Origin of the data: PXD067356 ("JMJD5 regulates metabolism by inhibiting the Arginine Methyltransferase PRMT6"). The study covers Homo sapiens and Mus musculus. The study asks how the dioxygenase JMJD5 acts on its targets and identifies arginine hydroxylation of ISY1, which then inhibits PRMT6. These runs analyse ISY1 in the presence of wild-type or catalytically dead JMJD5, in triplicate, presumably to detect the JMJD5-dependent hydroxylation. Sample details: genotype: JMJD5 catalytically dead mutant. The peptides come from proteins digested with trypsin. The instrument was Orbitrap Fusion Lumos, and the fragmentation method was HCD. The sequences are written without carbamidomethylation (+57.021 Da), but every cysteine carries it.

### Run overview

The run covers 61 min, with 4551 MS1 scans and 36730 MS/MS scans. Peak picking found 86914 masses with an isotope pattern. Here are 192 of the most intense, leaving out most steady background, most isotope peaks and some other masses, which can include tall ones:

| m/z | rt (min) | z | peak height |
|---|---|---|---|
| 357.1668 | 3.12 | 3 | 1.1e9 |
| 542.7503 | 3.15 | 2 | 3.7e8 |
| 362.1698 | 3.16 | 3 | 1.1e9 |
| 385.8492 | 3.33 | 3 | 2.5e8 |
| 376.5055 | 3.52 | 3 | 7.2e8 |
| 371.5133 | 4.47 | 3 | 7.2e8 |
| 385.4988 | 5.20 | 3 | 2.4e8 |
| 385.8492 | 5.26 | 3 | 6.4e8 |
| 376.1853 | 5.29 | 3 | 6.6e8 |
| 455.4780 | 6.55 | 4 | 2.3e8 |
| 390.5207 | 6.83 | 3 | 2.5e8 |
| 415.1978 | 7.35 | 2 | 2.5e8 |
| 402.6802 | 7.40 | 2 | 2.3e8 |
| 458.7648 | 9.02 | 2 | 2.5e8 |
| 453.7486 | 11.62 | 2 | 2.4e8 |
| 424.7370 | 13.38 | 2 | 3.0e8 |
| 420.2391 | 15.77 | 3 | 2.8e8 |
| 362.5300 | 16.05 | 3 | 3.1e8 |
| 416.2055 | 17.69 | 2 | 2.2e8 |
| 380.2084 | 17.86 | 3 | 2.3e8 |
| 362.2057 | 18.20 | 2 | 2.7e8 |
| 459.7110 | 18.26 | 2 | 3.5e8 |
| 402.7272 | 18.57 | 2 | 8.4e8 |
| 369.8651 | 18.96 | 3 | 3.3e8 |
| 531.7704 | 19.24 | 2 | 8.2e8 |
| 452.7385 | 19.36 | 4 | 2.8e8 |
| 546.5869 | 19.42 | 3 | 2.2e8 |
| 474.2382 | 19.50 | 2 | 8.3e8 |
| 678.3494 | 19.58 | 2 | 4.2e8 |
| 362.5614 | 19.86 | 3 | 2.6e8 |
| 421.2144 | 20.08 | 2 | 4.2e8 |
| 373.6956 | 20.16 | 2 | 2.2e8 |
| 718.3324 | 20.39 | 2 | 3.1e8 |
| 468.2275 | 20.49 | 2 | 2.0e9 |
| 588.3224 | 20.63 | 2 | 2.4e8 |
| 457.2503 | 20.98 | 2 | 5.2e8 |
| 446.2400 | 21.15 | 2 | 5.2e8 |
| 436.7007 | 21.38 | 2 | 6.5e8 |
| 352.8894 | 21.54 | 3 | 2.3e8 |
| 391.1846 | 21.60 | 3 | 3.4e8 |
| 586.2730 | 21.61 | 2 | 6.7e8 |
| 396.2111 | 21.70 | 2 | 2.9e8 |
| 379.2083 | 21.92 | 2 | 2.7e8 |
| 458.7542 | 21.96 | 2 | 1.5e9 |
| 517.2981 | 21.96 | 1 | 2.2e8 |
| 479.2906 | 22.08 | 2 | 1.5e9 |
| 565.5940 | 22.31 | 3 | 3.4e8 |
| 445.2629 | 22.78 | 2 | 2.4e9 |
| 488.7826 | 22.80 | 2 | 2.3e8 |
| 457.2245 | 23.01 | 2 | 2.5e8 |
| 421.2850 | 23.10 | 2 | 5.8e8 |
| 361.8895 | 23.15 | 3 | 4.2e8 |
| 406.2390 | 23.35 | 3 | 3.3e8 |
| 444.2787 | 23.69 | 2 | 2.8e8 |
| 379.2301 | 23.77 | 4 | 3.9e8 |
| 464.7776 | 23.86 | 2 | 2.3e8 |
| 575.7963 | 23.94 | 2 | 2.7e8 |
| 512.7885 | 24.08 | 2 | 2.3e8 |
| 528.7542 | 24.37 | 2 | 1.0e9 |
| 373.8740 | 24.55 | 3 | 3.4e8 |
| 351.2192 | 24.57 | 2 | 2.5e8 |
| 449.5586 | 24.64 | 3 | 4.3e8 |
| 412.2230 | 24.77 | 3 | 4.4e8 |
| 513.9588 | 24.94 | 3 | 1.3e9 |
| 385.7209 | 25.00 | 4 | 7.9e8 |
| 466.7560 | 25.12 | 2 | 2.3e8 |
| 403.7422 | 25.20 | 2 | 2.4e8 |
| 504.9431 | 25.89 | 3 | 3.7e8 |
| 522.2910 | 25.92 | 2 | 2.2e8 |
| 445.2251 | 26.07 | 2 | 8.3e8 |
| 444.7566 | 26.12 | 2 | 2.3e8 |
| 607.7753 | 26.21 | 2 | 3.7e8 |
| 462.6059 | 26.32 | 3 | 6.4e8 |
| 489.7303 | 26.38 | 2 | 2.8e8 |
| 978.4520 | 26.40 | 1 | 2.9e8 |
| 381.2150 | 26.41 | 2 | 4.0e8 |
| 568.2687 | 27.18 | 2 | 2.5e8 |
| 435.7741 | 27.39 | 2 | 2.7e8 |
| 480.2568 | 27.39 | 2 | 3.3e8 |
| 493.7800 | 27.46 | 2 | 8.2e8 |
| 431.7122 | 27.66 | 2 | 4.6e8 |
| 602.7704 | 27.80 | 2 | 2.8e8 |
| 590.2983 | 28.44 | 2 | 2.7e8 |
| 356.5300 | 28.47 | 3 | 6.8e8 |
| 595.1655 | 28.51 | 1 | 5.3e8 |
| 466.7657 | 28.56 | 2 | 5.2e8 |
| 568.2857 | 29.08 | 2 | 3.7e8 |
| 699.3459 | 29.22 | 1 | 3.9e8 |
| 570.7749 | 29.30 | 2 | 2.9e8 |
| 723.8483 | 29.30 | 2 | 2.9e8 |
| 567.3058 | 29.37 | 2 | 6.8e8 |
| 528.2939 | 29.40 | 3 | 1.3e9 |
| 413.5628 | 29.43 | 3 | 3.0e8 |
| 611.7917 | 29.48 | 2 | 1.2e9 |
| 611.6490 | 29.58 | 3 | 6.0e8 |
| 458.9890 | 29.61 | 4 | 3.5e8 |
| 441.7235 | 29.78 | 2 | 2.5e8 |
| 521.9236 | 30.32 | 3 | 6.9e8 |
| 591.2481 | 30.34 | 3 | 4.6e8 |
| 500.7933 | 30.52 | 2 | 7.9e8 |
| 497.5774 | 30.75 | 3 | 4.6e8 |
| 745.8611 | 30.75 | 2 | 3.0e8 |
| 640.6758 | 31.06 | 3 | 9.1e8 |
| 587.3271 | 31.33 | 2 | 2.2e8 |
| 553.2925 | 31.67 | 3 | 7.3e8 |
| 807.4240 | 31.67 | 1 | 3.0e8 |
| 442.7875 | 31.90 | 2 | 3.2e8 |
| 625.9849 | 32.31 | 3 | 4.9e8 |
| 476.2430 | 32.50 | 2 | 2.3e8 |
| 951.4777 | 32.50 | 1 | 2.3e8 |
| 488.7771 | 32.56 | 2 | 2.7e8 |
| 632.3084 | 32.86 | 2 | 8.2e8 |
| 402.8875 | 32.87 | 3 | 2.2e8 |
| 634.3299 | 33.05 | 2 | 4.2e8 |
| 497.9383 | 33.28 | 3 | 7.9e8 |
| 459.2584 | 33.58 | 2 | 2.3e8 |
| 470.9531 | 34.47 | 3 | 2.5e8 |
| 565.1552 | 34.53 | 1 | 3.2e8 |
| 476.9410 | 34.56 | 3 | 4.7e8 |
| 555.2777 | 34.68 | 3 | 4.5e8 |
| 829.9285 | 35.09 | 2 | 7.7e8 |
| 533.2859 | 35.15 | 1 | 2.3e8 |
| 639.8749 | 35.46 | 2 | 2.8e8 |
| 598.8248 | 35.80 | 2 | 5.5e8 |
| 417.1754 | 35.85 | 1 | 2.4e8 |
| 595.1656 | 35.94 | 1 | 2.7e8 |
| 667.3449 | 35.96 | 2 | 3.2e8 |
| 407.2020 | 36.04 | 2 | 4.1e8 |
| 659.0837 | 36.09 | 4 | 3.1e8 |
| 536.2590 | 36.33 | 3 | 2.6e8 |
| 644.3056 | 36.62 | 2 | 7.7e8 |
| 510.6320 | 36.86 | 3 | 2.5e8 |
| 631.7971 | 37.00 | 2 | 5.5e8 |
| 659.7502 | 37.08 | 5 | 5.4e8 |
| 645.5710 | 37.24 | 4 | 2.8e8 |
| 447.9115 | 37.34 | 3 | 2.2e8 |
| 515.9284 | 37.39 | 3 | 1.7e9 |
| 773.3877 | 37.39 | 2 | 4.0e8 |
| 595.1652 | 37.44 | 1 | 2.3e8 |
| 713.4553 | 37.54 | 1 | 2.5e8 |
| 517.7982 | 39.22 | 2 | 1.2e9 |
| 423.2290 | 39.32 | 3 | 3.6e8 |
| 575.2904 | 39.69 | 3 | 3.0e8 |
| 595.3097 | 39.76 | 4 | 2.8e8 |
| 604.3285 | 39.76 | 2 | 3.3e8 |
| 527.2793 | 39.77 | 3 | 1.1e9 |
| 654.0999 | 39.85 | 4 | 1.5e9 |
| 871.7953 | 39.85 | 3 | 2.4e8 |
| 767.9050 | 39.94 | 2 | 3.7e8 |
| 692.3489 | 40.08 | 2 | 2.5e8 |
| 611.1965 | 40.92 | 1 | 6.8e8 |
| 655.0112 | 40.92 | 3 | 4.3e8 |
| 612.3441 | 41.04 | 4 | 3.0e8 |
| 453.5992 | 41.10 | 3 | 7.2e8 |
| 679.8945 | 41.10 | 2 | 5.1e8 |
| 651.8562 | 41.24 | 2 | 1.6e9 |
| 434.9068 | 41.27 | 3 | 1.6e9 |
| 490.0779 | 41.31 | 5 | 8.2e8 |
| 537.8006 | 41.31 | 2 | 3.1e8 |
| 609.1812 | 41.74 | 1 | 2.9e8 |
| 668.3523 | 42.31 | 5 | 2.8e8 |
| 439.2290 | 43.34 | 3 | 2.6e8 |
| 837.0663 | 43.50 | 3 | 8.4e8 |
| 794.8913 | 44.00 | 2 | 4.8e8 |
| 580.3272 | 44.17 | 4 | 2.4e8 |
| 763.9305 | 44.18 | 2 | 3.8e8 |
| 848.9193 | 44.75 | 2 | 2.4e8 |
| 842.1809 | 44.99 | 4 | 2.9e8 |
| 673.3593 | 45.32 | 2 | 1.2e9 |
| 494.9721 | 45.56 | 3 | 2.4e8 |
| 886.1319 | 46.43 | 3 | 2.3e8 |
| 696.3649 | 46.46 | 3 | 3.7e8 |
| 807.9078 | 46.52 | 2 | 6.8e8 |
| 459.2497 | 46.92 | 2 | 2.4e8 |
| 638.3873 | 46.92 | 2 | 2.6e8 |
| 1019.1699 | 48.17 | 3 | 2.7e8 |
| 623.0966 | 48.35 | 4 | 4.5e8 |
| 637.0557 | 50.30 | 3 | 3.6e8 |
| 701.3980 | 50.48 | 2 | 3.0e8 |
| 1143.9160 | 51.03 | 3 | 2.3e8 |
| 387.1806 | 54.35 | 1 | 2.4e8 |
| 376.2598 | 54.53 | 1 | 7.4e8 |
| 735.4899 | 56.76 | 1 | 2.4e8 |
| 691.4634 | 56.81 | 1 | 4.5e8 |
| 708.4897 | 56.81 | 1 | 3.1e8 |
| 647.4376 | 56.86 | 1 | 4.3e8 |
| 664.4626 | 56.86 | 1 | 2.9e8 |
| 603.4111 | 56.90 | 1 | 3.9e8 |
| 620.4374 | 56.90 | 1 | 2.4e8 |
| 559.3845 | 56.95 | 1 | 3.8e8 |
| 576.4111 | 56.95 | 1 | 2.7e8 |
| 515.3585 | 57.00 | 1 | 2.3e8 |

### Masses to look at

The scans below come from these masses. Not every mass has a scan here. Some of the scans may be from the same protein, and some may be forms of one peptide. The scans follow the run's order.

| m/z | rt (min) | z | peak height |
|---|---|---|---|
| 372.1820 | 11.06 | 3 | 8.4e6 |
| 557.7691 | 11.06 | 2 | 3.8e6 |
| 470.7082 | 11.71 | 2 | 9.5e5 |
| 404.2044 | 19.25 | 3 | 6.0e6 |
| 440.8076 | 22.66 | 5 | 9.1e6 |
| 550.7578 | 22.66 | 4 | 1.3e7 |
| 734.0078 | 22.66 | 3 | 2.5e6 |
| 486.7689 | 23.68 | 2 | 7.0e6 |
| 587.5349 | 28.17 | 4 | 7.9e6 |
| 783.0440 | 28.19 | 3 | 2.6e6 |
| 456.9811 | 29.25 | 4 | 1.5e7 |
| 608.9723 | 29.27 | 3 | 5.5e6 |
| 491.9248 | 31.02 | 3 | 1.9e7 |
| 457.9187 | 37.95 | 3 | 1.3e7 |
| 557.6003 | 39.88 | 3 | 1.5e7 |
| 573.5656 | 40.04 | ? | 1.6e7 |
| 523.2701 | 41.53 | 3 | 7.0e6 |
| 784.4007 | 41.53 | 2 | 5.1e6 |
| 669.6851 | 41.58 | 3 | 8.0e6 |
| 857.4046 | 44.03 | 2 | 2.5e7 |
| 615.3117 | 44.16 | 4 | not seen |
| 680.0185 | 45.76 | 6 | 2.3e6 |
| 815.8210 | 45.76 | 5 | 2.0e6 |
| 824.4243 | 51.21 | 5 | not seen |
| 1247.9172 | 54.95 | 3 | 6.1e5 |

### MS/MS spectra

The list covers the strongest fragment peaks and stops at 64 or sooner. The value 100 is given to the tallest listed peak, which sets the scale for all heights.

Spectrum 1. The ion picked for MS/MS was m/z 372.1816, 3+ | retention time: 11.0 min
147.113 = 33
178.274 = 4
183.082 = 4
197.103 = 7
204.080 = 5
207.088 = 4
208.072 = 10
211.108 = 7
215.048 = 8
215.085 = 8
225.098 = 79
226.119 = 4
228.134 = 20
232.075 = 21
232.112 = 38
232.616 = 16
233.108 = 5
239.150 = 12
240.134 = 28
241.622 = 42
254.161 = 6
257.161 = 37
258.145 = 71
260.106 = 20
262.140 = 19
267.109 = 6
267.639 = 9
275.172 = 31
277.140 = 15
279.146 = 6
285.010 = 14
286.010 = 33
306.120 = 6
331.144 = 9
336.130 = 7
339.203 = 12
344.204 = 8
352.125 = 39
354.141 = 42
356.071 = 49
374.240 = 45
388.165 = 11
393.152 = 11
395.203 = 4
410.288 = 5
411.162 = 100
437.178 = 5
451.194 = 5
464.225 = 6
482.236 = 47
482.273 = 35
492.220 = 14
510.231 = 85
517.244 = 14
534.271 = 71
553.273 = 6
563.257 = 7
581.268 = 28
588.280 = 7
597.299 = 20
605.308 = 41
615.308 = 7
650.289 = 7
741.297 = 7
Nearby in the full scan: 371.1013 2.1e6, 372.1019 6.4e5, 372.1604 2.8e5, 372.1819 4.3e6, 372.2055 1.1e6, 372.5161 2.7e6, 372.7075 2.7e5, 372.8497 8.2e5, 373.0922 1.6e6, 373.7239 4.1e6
Peak labels:
147.113	y1
275.172	y2
374.240	y3
534.271	y4
267.639	y4++
605.308	y5
225.098	b2
354.141	b3
411.162	b4
510.231	b5
581.268	b6
741.297	b7
257.161	y2-H2O
258.145	y2-NH3
517.244	y4-NH3
588.280	y5-NH3
207.088	b2-H2O
336.130	b3-H2O
393.152	b4-H2O
492.220	b5-H2O
563.257	b6-H2O
197.103	a2
482.236	a5
553.273	a6
204.080	int(AC-CO)
228.134	int(VQ)
232.075	int(AC)
232.112	int(CV-CO)
260.106	int(CV)
267.109	int(HE)
331.144	int(VAC)
388.165	int(CVQ)
Peptide call: SHEGVACVQK
How sure: 99%
From: E3 SUMO-protein ligase ZNF451 (ZNF451, Q9Y4E5)

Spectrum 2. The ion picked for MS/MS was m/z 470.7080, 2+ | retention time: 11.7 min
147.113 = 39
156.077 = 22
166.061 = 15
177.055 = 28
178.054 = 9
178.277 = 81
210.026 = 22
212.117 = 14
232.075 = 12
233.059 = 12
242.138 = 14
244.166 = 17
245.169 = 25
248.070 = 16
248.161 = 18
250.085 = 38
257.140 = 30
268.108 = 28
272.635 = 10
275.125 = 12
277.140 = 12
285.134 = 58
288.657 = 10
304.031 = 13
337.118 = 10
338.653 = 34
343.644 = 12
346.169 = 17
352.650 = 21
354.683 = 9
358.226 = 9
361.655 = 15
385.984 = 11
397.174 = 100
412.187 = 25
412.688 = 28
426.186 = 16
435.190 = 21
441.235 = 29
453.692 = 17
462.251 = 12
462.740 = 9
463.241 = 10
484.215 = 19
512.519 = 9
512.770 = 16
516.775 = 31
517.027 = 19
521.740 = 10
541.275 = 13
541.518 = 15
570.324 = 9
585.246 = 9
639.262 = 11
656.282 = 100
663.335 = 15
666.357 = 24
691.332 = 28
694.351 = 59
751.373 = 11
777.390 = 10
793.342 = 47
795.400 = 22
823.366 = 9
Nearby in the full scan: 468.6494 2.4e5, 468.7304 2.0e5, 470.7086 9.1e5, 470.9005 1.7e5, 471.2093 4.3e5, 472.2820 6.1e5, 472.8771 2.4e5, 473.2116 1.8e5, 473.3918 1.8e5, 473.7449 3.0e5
Peak labels:
250.085	y2
337.118	y3
656.282	y5
793.342	y6
397.174	y6++
285.134	b2
441.235	b3
691.332	b5
346.169	b5++
426.186	b6++
232.075	y2-H2O
639.262	y5-NH3
257.140	a2
663.335	a5
Peptide call: FHRYSCA
How sure: 98%
From: E3 SUMO-protein ligase ZNF451 (ZNF451, Q9Y4E5)

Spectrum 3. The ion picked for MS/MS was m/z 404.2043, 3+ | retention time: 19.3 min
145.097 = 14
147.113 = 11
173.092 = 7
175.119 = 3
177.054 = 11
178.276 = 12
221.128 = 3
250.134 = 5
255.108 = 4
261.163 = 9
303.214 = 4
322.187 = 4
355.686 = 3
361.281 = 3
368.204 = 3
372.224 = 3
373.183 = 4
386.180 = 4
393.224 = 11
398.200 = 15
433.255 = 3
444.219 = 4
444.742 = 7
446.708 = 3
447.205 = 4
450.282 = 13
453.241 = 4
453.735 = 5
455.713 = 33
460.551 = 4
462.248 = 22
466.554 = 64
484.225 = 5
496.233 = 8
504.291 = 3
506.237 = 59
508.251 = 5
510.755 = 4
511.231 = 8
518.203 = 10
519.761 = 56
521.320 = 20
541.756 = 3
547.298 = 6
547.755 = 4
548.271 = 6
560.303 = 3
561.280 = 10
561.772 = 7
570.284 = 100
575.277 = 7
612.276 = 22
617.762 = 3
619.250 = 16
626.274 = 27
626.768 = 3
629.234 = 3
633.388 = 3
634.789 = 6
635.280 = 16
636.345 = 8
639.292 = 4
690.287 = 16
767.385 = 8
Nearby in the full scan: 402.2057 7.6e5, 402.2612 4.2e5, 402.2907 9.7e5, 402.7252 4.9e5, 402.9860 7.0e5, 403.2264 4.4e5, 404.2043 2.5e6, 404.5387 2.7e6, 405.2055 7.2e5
Peak labels:
147.113	y1
303.214	y2
450.282	y3
521.320	y4
261.163	y4++
636.345	y5
767.385	y6
462.248	y7++
519.761	y8++
570.284	y9++
173.092	b2
444.219	b4
690.287	b6
433.255	y3-NH3
504.291	y4-NH3
453.241	y7-H2O++
453.735	y7-NH3++
510.755	y8-H2O++
561.280	y9-H2O++
561.772	y9-NH3++
145.097	a2
398.200	precursor-H2O+++
373.183	int(TDR)
518.203	int(DRMD)
Peptide call: ATDRMDAFRK
How sure: 99%
From: Small ribosomal subunit protein uS5m (MRPS5, P82675)

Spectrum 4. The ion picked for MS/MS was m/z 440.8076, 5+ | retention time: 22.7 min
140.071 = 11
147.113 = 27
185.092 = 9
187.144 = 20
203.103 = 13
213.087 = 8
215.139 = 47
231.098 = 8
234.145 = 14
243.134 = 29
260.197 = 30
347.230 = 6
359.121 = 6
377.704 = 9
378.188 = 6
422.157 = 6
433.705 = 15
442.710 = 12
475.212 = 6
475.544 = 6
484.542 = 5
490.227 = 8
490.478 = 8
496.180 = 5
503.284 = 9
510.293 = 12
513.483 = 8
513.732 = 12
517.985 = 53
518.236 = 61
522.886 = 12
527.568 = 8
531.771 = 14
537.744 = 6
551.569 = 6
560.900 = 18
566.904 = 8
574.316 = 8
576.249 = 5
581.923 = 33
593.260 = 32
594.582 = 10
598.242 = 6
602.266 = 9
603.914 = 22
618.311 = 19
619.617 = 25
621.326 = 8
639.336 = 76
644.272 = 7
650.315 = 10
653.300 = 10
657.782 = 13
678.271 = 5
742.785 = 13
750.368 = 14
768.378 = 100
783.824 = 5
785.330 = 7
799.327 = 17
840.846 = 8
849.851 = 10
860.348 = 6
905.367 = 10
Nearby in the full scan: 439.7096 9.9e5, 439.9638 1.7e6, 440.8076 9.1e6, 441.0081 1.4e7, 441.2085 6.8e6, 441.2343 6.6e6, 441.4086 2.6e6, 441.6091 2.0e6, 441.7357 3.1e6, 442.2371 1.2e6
Peak labels:
147.113	y1
260.197	y2
503.284	y4
618.311	y5
378.188	y6++
442.710	y7++
644.272	y10++
527.568	y12+++
581.923	y13+++
619.617	y14+++
653.300	y15+++
243.134	b2
433.705	y7-H2O++
215.139	a2
359.121	int(DNE)
496.180	int(EHDN)
Peptide call: IETLYRHCQDEHDNEIK
How sure: 99%
From: E3 SUMO-protein ligase ZNF451 (ZNF451, Q9Y4E5)
Probably mixed in: IEEYISK, charge 2, m/z 441.23; its peaks: y2 234.145, y3 347.230, y4 510.293, y5 639.336, y6 768.378

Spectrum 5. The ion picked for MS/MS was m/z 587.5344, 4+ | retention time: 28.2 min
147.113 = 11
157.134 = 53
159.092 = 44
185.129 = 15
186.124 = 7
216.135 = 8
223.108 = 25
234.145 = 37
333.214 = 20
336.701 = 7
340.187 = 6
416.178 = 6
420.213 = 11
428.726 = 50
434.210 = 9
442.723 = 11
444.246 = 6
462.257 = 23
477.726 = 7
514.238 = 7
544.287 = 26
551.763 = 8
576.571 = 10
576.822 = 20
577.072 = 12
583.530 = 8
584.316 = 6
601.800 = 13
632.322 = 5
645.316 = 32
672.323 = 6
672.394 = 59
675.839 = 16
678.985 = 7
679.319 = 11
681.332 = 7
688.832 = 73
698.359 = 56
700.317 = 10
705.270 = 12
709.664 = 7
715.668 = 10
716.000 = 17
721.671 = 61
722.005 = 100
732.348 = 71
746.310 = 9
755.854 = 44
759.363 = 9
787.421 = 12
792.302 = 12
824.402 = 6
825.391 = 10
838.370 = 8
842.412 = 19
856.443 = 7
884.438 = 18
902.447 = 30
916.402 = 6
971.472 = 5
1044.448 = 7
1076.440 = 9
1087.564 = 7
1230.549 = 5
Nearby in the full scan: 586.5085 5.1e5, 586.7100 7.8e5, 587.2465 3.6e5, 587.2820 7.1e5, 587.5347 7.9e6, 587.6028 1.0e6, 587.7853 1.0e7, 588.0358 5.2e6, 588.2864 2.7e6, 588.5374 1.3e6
Peak labels:
147.113	y1
234.145	y2
333.214	y3
462.257	y4
672.394	y6
336.701	y6++
787.421	y7
902.447	y8
1087.564	y10
544.287	y10++
601.800	y11++
645.316	y12++
688.832	y13++
732.348	y14++
825.391	y15++
678.985	y18+++
721.671	y19+++
759.363	y20+++
185.129	b2
584.316	b5
698.359	b6
884.438	b7
442.723	b7++
971.472	b8
838.370	b15++
216.135	y2-H2O
444.246	y4-H2O
681.332	b6-NH3
434.210	b7-NH3++
477.726	b8-NH3++
157.134	a2
856.443	a7
186.124	int(GK)
340.187	int(PIE)
416.178	int(DGKD)
514.238	int(QRDN)
159.092	immonium W
679.319	y18+++ 13C
722.005	y19+++ 13C
Peptide call: ALQRDNWSSSDGKDDPIEVSK
How sure: 99%
From: Nuclear pore complex protein Nup133 (NUP133, Q8WUM0)

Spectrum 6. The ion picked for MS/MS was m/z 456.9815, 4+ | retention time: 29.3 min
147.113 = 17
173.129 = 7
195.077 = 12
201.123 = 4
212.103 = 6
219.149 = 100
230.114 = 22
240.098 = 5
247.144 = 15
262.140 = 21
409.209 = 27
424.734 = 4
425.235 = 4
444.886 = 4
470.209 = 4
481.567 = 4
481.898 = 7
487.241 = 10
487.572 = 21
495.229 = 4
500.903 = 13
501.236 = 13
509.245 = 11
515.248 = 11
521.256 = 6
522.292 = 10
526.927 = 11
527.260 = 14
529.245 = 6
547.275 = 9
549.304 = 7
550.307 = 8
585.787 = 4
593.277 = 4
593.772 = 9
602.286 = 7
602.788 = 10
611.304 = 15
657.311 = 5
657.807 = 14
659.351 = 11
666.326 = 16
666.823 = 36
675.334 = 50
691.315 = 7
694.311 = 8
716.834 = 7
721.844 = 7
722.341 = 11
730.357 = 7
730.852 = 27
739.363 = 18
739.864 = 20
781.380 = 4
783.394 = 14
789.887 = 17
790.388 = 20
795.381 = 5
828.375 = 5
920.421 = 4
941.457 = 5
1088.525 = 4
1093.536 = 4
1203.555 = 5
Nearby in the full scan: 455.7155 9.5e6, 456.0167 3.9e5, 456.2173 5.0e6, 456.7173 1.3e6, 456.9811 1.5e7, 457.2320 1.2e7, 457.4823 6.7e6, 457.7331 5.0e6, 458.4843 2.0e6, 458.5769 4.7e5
Peak labels:
147.113	y1
262.140	y2
409.209	y3
522.292	y4
659.351	y5
1093.536	y8
547.275	y8++
611.304	y9++
675.334	y10++
739.363	y11++
789.887	y12++
526.927	y12+++
247.144	b2
602.788	y9-NH3++
666.326	y10-H2O++
666.823	y10-NH3++
730.357	y11-H2O++
730.852	y11-NH3++
781.380	y12-NH3++
219.149	a2
173.129	int(VT-CO)
201.123	int(VT)
212.103	int(TQ-H2O)
230.114	int(TQ)
527.260	y12+++ 13C
739.864	y11++ 13C
790.388	y12++ 13C
Peptide call: FVTQQQYRDHLFDK
How sure: 99%
From: E3 SUMO-protein ligase ZNF451 (ZNF451, Q9Y4E5)

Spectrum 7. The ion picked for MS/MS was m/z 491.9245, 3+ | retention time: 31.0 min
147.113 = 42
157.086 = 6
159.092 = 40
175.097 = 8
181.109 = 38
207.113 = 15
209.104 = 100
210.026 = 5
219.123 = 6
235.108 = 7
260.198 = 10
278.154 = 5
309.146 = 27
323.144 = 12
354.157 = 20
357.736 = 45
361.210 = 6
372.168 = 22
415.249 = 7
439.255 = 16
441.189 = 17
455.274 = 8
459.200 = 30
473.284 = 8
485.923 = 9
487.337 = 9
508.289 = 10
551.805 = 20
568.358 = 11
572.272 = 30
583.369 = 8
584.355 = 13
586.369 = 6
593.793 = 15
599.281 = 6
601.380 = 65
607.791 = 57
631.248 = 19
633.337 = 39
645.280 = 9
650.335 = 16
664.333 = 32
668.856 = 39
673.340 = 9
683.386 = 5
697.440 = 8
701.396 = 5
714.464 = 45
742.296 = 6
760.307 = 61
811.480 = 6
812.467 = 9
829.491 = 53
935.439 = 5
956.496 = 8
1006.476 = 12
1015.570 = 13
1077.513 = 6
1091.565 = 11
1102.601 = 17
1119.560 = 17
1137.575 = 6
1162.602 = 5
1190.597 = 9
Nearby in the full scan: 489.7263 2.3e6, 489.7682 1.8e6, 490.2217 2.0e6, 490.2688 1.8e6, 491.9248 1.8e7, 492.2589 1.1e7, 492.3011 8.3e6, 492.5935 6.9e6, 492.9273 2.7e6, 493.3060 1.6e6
Peak labels:
147.113	y1
260.198	y2
487.337	y4
601.380	y5
714.464	y6
357.736	y6++
829.491	y7
415.249	y7++
1015.570	y8
508.289	y8++
1102.601	y9
551.805	y9++
633.337	y10++
668.856	y11++
209.104	b2
372.168	b3
459.200	b4
645.280	b5
323.144	b5++
760.307	b6
572.272	b9++
607.791	b10++
664.333	b11++
584.355	y5-NH3
697.440	y6-NH3
811.480	y7-H2O
812.467	y7-NH3
354.157	b3-H2O
441.189	b4-H2O
742.296	b6-H2O
599.281	b10-NH3++
181.109	a2
485.923	precursor-H2O+++
207.113	int(AY-CO)
235.108	int(AY)
455.274	int(INRA)
159.092	immonium W
Peptide call: HAYSWDINRALK
How sure: 99%
From: Nuclear pore complex protein Nup133 (NUP133, Q8WUM0)

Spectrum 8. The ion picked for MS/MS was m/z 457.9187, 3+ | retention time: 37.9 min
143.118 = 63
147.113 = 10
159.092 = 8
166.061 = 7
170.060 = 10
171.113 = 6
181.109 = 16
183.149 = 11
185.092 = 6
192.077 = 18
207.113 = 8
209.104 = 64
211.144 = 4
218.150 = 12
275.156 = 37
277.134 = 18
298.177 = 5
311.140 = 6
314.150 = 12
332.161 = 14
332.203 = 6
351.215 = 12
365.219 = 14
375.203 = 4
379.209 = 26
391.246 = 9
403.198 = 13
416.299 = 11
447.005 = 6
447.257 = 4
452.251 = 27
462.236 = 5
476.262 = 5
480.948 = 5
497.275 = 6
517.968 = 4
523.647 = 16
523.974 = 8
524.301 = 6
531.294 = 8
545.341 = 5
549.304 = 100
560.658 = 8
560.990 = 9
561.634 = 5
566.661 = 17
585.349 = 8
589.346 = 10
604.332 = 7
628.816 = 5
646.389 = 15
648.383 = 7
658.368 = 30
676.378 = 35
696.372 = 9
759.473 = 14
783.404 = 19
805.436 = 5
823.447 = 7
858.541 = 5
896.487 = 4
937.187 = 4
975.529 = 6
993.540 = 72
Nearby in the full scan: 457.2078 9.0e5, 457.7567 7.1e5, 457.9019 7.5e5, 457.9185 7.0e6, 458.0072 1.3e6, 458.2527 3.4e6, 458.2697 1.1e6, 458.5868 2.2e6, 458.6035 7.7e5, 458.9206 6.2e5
Peak labels:
147.113	y1
218.150	y2
365.219	y3
452.251	y4
549.304	y5
275.156	y5++
696.372	y6
783.404	y7
896.487	y8
993.540	y9
497.275	y9++
171.113	b2
379.209	b4
476.262	b5
589.346	b6
676.378	b7
823.447	b8
531.294	y5-H2O
975.529	y9-H2O
658.368	b7-H2O
805.436	b8-H2O
143.118	a2
351.215	a4
648.383	a7
181.109	int(AH-CO)
183.149	int(PI-CO)
185.092	int(PS)
209.104	int(AH)
211.144	int(PI)
298.177	int(PIS)
314.150	int(SFP-H2O)
332.161	int(SFP)
403.198	int(PSFA)
Peptide call: GIAHPISFPSFAK
How sure: 99%
From: E3 SUMO-protein ligase ZNF451 (ZNF451, Q9Y4E5)

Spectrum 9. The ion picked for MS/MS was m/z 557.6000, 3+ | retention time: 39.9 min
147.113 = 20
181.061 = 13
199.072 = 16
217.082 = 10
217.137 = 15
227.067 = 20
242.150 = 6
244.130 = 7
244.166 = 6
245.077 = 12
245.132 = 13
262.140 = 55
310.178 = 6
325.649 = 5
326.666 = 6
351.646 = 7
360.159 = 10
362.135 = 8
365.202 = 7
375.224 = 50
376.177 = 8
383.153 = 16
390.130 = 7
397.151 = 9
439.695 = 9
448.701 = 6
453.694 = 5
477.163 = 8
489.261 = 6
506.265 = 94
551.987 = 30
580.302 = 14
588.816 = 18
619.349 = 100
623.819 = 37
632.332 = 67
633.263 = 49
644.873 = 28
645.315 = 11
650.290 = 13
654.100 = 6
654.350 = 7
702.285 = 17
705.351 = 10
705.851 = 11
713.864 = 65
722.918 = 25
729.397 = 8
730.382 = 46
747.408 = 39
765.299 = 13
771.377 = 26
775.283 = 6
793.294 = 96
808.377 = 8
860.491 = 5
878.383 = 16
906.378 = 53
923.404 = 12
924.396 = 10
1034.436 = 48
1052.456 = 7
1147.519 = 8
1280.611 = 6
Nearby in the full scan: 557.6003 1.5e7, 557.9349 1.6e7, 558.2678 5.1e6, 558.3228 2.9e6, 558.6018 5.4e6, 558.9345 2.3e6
Peak labels:
147.113	y1
262.140	y2
375.224	y3
506.265	y4
619.349	y5
310.178	y5++
747.408	y6
860.491	y7
588.816	y9++
632.332	y10++
713.864	y11++
771.377	y12++
245.077	b2
924.396	b7
1052.456	b8
244.130	y2-H2O
729.397	y6-H2O
730.382	y6-NH3
365.202	y6-H2O++
580.302	y9-NH3++
623.819	y10-NH3++
705.351	y11-NH3++
227.067	b2-H2O
390.130	b3-H2O
477.163	b4-H2O
633.263	b5-H2O
793.294	b6-H2O
397.151	b6-H2O++
906.378	b7-H2O
453.694	b7-H2O++
1034.436	b8-H2O
1147.519	b9-H2O
217.082	a2
217.137	int(IM-CO)
242.150	int(LQ)
245.132	int(IM)
360.159	int(MLD)
705.851	y11-NH3++ 13C
Peptide call: EDYSRCLQIMLDK
How sure: 99%
From: E3 SUMO-protein ligase ZNF451 (ZNF451, Q9Y4E5)

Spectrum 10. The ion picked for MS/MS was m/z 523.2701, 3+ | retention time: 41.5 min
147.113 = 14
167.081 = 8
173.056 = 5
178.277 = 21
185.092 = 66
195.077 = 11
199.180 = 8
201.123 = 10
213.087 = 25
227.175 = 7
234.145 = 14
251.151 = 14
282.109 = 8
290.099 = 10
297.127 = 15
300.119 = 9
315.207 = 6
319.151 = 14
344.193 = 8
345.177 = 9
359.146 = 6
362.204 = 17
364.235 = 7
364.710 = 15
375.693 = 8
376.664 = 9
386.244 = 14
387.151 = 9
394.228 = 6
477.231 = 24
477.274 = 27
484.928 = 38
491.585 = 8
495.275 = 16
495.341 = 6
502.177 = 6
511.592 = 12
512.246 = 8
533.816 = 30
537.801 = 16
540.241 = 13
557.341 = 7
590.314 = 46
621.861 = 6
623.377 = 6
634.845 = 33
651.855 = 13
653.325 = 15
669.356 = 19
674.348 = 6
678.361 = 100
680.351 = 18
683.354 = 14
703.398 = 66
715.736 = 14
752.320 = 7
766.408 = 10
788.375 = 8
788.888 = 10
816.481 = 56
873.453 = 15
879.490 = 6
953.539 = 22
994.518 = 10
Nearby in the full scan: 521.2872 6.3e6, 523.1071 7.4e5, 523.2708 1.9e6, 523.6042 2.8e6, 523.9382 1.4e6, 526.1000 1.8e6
Peak labels:
147.113	y1
234.145	y2
362.204	y3
477.231	y4
590.314	y5
703.398	y6
816.481	y7
953.539	y8
477.274	y8++
533.816	y9++
634.845	y11++
678.361	y12++
484.928	y13+++
213.087	b2
300.119	b3
387.151	b4
502.177	b5
752.320	b7
376.664	b7++
344.193	y3-H2O
345.177	y3-NH3
669.356	y12-H2O++
195.077	b2-H2O
282.109	b3-H2O
185.092	a2
199.180	int(LL-CO)
227.175	int(LL)
251.151	int(LH)
290.099	int(SSD)
364.235	int(LHL)
Peptide call: DPSSDLHLLLDQSK
How sure: 99%
From: E3 SUMO-protein ligase ZNF451 (ZNF451, Q9Y4E5)

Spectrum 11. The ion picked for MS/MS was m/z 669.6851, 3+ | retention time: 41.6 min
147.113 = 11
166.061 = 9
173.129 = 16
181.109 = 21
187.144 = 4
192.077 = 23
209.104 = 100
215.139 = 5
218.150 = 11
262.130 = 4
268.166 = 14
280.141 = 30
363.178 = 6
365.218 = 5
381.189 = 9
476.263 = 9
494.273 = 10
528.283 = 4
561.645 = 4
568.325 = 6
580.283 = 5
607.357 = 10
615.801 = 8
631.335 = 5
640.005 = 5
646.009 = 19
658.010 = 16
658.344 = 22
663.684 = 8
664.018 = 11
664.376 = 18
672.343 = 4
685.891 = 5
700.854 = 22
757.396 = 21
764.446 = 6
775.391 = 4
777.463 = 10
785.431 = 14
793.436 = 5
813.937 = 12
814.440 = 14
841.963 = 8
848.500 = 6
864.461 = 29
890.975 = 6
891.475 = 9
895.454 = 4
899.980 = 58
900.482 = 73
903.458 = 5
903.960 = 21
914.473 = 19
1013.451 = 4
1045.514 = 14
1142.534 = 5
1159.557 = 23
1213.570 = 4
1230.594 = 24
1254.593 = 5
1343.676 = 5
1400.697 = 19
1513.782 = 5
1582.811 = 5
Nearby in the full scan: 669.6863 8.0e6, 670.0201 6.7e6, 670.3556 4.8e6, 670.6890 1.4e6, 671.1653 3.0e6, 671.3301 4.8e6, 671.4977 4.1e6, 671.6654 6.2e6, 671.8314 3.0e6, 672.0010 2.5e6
Peak labels:
147.113	y1
218.150	y2
365.218	y3
528.283	y4
785.431	y6
914.473	y7
1045.514	y8
1159.557	y9
580.283	y9++
1230.594	y10
615.801	y10++
1343.676	y11
672.343	y11++
1400.697	y12
700.854	y12++
1513.782	y13
757.396	y13++
813.937	y14++
864.461	y15++
899.980	y16++
646.009	y17+++
209.104	b2
280.141	b3
381.189	b4
494.273	b5
607.357	b6
664.376	b7
777.463	b8
848.500	b9
895.454	b16++
1142.534	y9-NH3
1213.570	y10-NH3
890.975	y16-H2O++
891.475	y16-NH3++
262.130	b3-H2O
363.178	b4-H2O
476.263	b5-H2O
181.109	a2
663.684	precursor-H2O+++
664.018	precursor-NH3+++
187.144	int(TL-CO)
215.139	int(TL)
814.440	y14++ 13C
900.482	y16++ 13C
Peptide call: AHATLLGLANMETRYFAK
How sure: 99%
From: Nuclear pore complex protein Nup133 (NUP133, Q8WUM0)

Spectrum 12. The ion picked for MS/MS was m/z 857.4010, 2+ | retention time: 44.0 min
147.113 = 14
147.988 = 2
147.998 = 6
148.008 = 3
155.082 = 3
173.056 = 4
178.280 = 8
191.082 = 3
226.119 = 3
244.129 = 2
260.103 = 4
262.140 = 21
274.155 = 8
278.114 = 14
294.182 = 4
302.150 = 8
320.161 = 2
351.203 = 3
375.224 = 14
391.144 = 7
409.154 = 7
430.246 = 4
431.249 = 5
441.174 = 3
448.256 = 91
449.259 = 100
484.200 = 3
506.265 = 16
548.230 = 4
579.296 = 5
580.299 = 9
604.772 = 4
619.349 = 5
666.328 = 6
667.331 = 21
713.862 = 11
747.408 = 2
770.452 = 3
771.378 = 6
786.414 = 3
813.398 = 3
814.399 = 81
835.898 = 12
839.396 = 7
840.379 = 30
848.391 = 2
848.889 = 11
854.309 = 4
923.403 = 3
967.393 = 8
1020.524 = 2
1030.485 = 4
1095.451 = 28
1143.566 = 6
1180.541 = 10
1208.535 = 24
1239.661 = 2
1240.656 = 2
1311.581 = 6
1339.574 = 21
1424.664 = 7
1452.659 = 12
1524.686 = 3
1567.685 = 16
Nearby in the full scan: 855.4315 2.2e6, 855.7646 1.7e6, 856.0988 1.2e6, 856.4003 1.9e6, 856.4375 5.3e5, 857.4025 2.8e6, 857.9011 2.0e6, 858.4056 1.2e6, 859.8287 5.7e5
Relative to scan 9, the neutral mass is about 43.01 Da heavier. The peaks in common include that scan's y1, y2, y3, y4, y5, y6, y11++ and y12++. Shifted by that mass: that scan's b7 to 967.393, b8 to 1095.451.
Peak labels:
147.113	y1
262.140	y2
375.224	y3
506.265	y4
619.349	y5
747.408	y6
1020.524	y8
713.862	y11++
771.378	y12++
173.056	b1
854.309	b6
967.393	b7
484.200	b7++
1095.451	b8
548.230	b8++
1208.535	b9
604.772	b9++
1339.574	b10
1452.659	b11
1567.685	b12
244.129	y2-H2O
580.299	y9-NH3++
1180.541	a9
1311.581	a10
1424.664	a11
848.391	precursor-H2O++
848.889	precursor-NH3++
Peptide call: (+43.01)-EDYSRCLQIMLDK
How sure: 85%
From: E3 SUMO-protein ligase ZNF451 (ZNF451, Q9Y4E5)

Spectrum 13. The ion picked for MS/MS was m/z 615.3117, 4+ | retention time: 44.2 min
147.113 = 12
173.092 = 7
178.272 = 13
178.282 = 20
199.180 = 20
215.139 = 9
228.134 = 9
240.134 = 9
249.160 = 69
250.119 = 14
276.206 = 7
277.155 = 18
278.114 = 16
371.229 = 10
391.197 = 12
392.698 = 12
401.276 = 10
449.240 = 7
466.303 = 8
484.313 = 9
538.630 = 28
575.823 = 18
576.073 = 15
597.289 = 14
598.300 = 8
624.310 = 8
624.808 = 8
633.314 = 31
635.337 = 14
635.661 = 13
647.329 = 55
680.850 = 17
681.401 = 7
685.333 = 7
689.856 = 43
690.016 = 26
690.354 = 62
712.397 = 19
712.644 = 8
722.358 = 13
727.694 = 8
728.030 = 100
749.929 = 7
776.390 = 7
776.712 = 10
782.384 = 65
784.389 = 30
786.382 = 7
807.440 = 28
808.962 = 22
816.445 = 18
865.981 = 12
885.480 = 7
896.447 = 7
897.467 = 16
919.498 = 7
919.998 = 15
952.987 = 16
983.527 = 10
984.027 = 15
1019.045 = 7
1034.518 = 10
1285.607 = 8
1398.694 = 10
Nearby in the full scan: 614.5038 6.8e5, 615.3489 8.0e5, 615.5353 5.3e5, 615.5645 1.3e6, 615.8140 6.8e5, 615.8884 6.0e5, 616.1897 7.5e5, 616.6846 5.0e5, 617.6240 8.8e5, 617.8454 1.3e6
Peak labels:
147.113	y1
647.329	y5
784.389	y6
392.698	y6++
897.467	y7
449.240	y7++
896.447	y14++
952.987	y15++
635.661	y15+++
1034.518	y16++
690.016	y16+++
728.030	y17+++
782.384	y18+++
277.155	b2
391.197	b3
249.160	a2
228.134	int(LN)
250.119	int(YN-CO)
278.114	int(YN)
690.354	y16+++ 13C
Peptide call: IYNYLNRIGCFFLHPRCSK
How sure: 99%
From: E3 SUMO-protein ligase ZNF451 (ZNF451, Q9Y4E5)

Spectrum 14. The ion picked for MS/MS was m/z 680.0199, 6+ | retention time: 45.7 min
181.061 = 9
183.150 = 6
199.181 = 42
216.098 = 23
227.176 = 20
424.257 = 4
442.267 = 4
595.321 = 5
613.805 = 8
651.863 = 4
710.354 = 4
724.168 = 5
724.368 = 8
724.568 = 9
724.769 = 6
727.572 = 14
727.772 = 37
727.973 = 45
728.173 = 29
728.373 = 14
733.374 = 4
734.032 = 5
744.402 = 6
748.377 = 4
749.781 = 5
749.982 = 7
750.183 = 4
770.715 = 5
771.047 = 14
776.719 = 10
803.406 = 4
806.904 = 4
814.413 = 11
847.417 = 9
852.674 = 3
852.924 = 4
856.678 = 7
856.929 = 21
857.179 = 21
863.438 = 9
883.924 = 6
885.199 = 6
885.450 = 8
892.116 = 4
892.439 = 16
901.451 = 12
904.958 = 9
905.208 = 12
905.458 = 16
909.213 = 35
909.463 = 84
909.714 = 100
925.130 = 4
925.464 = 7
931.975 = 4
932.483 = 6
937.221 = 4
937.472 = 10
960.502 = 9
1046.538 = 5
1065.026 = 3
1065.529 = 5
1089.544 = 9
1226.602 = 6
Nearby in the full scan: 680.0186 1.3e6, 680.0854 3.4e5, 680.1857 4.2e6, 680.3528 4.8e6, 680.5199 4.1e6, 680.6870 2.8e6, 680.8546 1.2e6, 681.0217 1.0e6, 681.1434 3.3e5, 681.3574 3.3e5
Peak labels:
733.374	y6
847.417	y7
960.502	y8
1089.544	y9
1226.602	y10
613.805	y10++
806.904	y13++
863.438	y14++
931.975	y15++
1065.026	y17++
710.354	y17+++
734.032	y18+++
776.719	y19+++
814.413	y20+++
901.451	y22+++
925.130	y23+++
227.176	b2
442.267	b4
595.321	b11++
651.863	b12++
744.402	b14++
424.257	b4-H2O
199.181	a2
925.464	y23+++ 13C
932.483	y15++ 13C
1065.529	y17++ 13C
Peptide call: LLSQPISQHGQLANFLQAHEHLSWLHEINSQELEK
How sure: 99%
From: Nuclear pore complex protein Nup133 (NUP133, Q8WUM0)

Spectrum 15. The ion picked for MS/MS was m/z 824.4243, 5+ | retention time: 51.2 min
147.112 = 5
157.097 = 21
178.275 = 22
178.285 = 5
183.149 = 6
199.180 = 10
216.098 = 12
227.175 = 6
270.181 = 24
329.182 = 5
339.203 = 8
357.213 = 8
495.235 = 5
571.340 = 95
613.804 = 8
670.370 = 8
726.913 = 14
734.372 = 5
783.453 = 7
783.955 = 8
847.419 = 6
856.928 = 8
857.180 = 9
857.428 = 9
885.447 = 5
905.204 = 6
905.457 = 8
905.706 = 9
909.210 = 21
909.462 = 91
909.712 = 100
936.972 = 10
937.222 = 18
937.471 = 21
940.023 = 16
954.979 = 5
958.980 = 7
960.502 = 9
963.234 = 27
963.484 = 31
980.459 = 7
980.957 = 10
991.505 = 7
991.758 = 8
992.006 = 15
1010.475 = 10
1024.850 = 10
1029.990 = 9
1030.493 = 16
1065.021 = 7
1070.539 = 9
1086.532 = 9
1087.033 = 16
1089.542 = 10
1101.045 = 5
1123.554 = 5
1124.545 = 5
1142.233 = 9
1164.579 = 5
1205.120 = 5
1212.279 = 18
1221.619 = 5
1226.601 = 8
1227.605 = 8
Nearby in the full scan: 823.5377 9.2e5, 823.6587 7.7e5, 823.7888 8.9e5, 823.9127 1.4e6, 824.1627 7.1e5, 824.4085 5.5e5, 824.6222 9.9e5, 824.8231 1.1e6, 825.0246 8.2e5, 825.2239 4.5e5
Peak labels:
147.112	y1
847.419	y7
960.502	y8
1089.542	y9
1226.601	y10
613.804	y10++
1065.021	y17++
1164.579	y19++
157.097	b1
270.181	b2
357.213	b3
339.203	b3-H2O
1227.605	y10 13C
Peptide call: (+43.01)-LLSQPISQHGQLANFLQAHEHLSWLHEINSQELEK
How sure: 40%
From: Nuclear pore complex protein Nup133 (NUP133, Q8WUM0), if the peptide is right

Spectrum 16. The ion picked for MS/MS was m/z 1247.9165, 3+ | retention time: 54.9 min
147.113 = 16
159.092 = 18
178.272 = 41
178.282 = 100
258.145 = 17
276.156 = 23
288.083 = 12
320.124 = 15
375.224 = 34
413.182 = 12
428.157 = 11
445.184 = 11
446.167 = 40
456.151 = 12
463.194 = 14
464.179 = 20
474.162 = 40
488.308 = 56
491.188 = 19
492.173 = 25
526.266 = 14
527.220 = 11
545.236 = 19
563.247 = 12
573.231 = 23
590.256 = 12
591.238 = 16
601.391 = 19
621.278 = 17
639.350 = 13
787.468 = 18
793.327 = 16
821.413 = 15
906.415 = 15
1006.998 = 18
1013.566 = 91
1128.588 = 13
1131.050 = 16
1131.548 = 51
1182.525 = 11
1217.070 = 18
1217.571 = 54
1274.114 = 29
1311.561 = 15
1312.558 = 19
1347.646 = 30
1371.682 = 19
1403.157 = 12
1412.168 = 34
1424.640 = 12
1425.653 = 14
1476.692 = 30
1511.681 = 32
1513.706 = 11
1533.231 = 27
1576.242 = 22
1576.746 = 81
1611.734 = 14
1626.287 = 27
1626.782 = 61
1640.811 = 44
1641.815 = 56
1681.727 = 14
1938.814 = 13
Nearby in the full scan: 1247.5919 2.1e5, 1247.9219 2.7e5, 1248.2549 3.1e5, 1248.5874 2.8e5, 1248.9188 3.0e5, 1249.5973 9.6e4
Peak labels: no assignments
Peptide call: unassigned
Part of the spectrum fits: NGDGFVSLEEFLGDYRWDPTANEDPEWILVEK, charge 3, m/z 1247.58; its peaks: y1 147.113, y2 276.156, y3 375.224, y4 488.308, b5 491.188, b6 590.256, y5 601.391, y6 787.468, y8 1013.566, y9 1128.588, y11 1371.682, y14 1640.811

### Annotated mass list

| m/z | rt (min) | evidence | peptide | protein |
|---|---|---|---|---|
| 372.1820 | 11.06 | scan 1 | SHEGVACVQK | ZNF451 |
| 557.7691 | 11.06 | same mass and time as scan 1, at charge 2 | SHEGVACVQK | ZNF451 |
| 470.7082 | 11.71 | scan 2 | FHRYSCA | ZNF451 |
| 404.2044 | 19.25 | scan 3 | ATDRMDAFRK | MRPS5 |
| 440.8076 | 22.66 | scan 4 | IETLYRHCQDEHDNEIK | ZNF451 |
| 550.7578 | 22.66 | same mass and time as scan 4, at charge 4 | IETLYRHCQDEHDNEIK | ZNF451 |
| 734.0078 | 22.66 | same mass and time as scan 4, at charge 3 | IETLYRHCQDEHDNEIK | ZNF451 |
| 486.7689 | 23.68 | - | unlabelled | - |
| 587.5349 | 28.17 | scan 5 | ALQRDNWSSSDGKDDPIEVSK | NUP133 |
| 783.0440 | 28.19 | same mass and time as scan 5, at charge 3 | ALQRDNWSSSDGKDDPIEVSK | NUP133 |
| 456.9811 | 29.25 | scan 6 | FVTQQQYRDHLFDK | ZNF451 |
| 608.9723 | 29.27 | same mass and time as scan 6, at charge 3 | FVTQQQYRDHLFDK | ZNF451 |
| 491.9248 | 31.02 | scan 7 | HAYSWDINRALK | NUP133 |
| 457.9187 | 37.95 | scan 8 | GIAHPISFPSFAK | ZNF451 |
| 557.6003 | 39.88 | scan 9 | EDYSRCLQIMLDK | ZNF451 |
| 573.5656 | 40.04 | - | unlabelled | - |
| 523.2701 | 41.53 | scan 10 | DPSSDLHLLLDQSK | ZNF451 |
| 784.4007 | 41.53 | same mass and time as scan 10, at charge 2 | DPSSDLHLLLDQSK | ZNF451 |
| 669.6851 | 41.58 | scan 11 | AHATLLGLANMETRYFAK | NUP133 |
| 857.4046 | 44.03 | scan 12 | (+43.01)-EDYSRCLQIMLDK | ZNF451 |
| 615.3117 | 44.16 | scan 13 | IYNYLNRIGCFFLHPRCSK | ZNF451 |
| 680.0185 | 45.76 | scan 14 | LLSQPISQHGQLANFLQAHEHLSWLHEINSQELEK | NUP133 |
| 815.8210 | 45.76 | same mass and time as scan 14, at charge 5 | LLSQPISQHGQLANFLQAHEHLSWLHEINSQELEK | NUP133 |
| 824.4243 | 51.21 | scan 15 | (+43.01)-LLSQPISQHGQLANFLQAHEHLSWLHEINSQELEK (only a guess) | NUP133, if the peptide is right |
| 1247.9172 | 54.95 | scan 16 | unlabelled | - |

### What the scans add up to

- Scans 1, 2, 4, 6, 8, 9, 10, 12 and 13: 8 peptides of E3 SUMO-protein ligase ZNF451 (ZNF451, Q9Y4E5). These scans cover residues 221-234, 289-301, 410-423, 455-464, 633-639, 648-664, 736-748 and 931-949 of its 1061 residues.
- Scans 5, 7, 11 and 14: 4 peptides of Nuclear pore complex protein Nup133 (NUP133, Q8WUM0). These scans cover residues 306-317, 914-966 and 1077-1097 of its 1156 residues. Scan 15 may belong here too.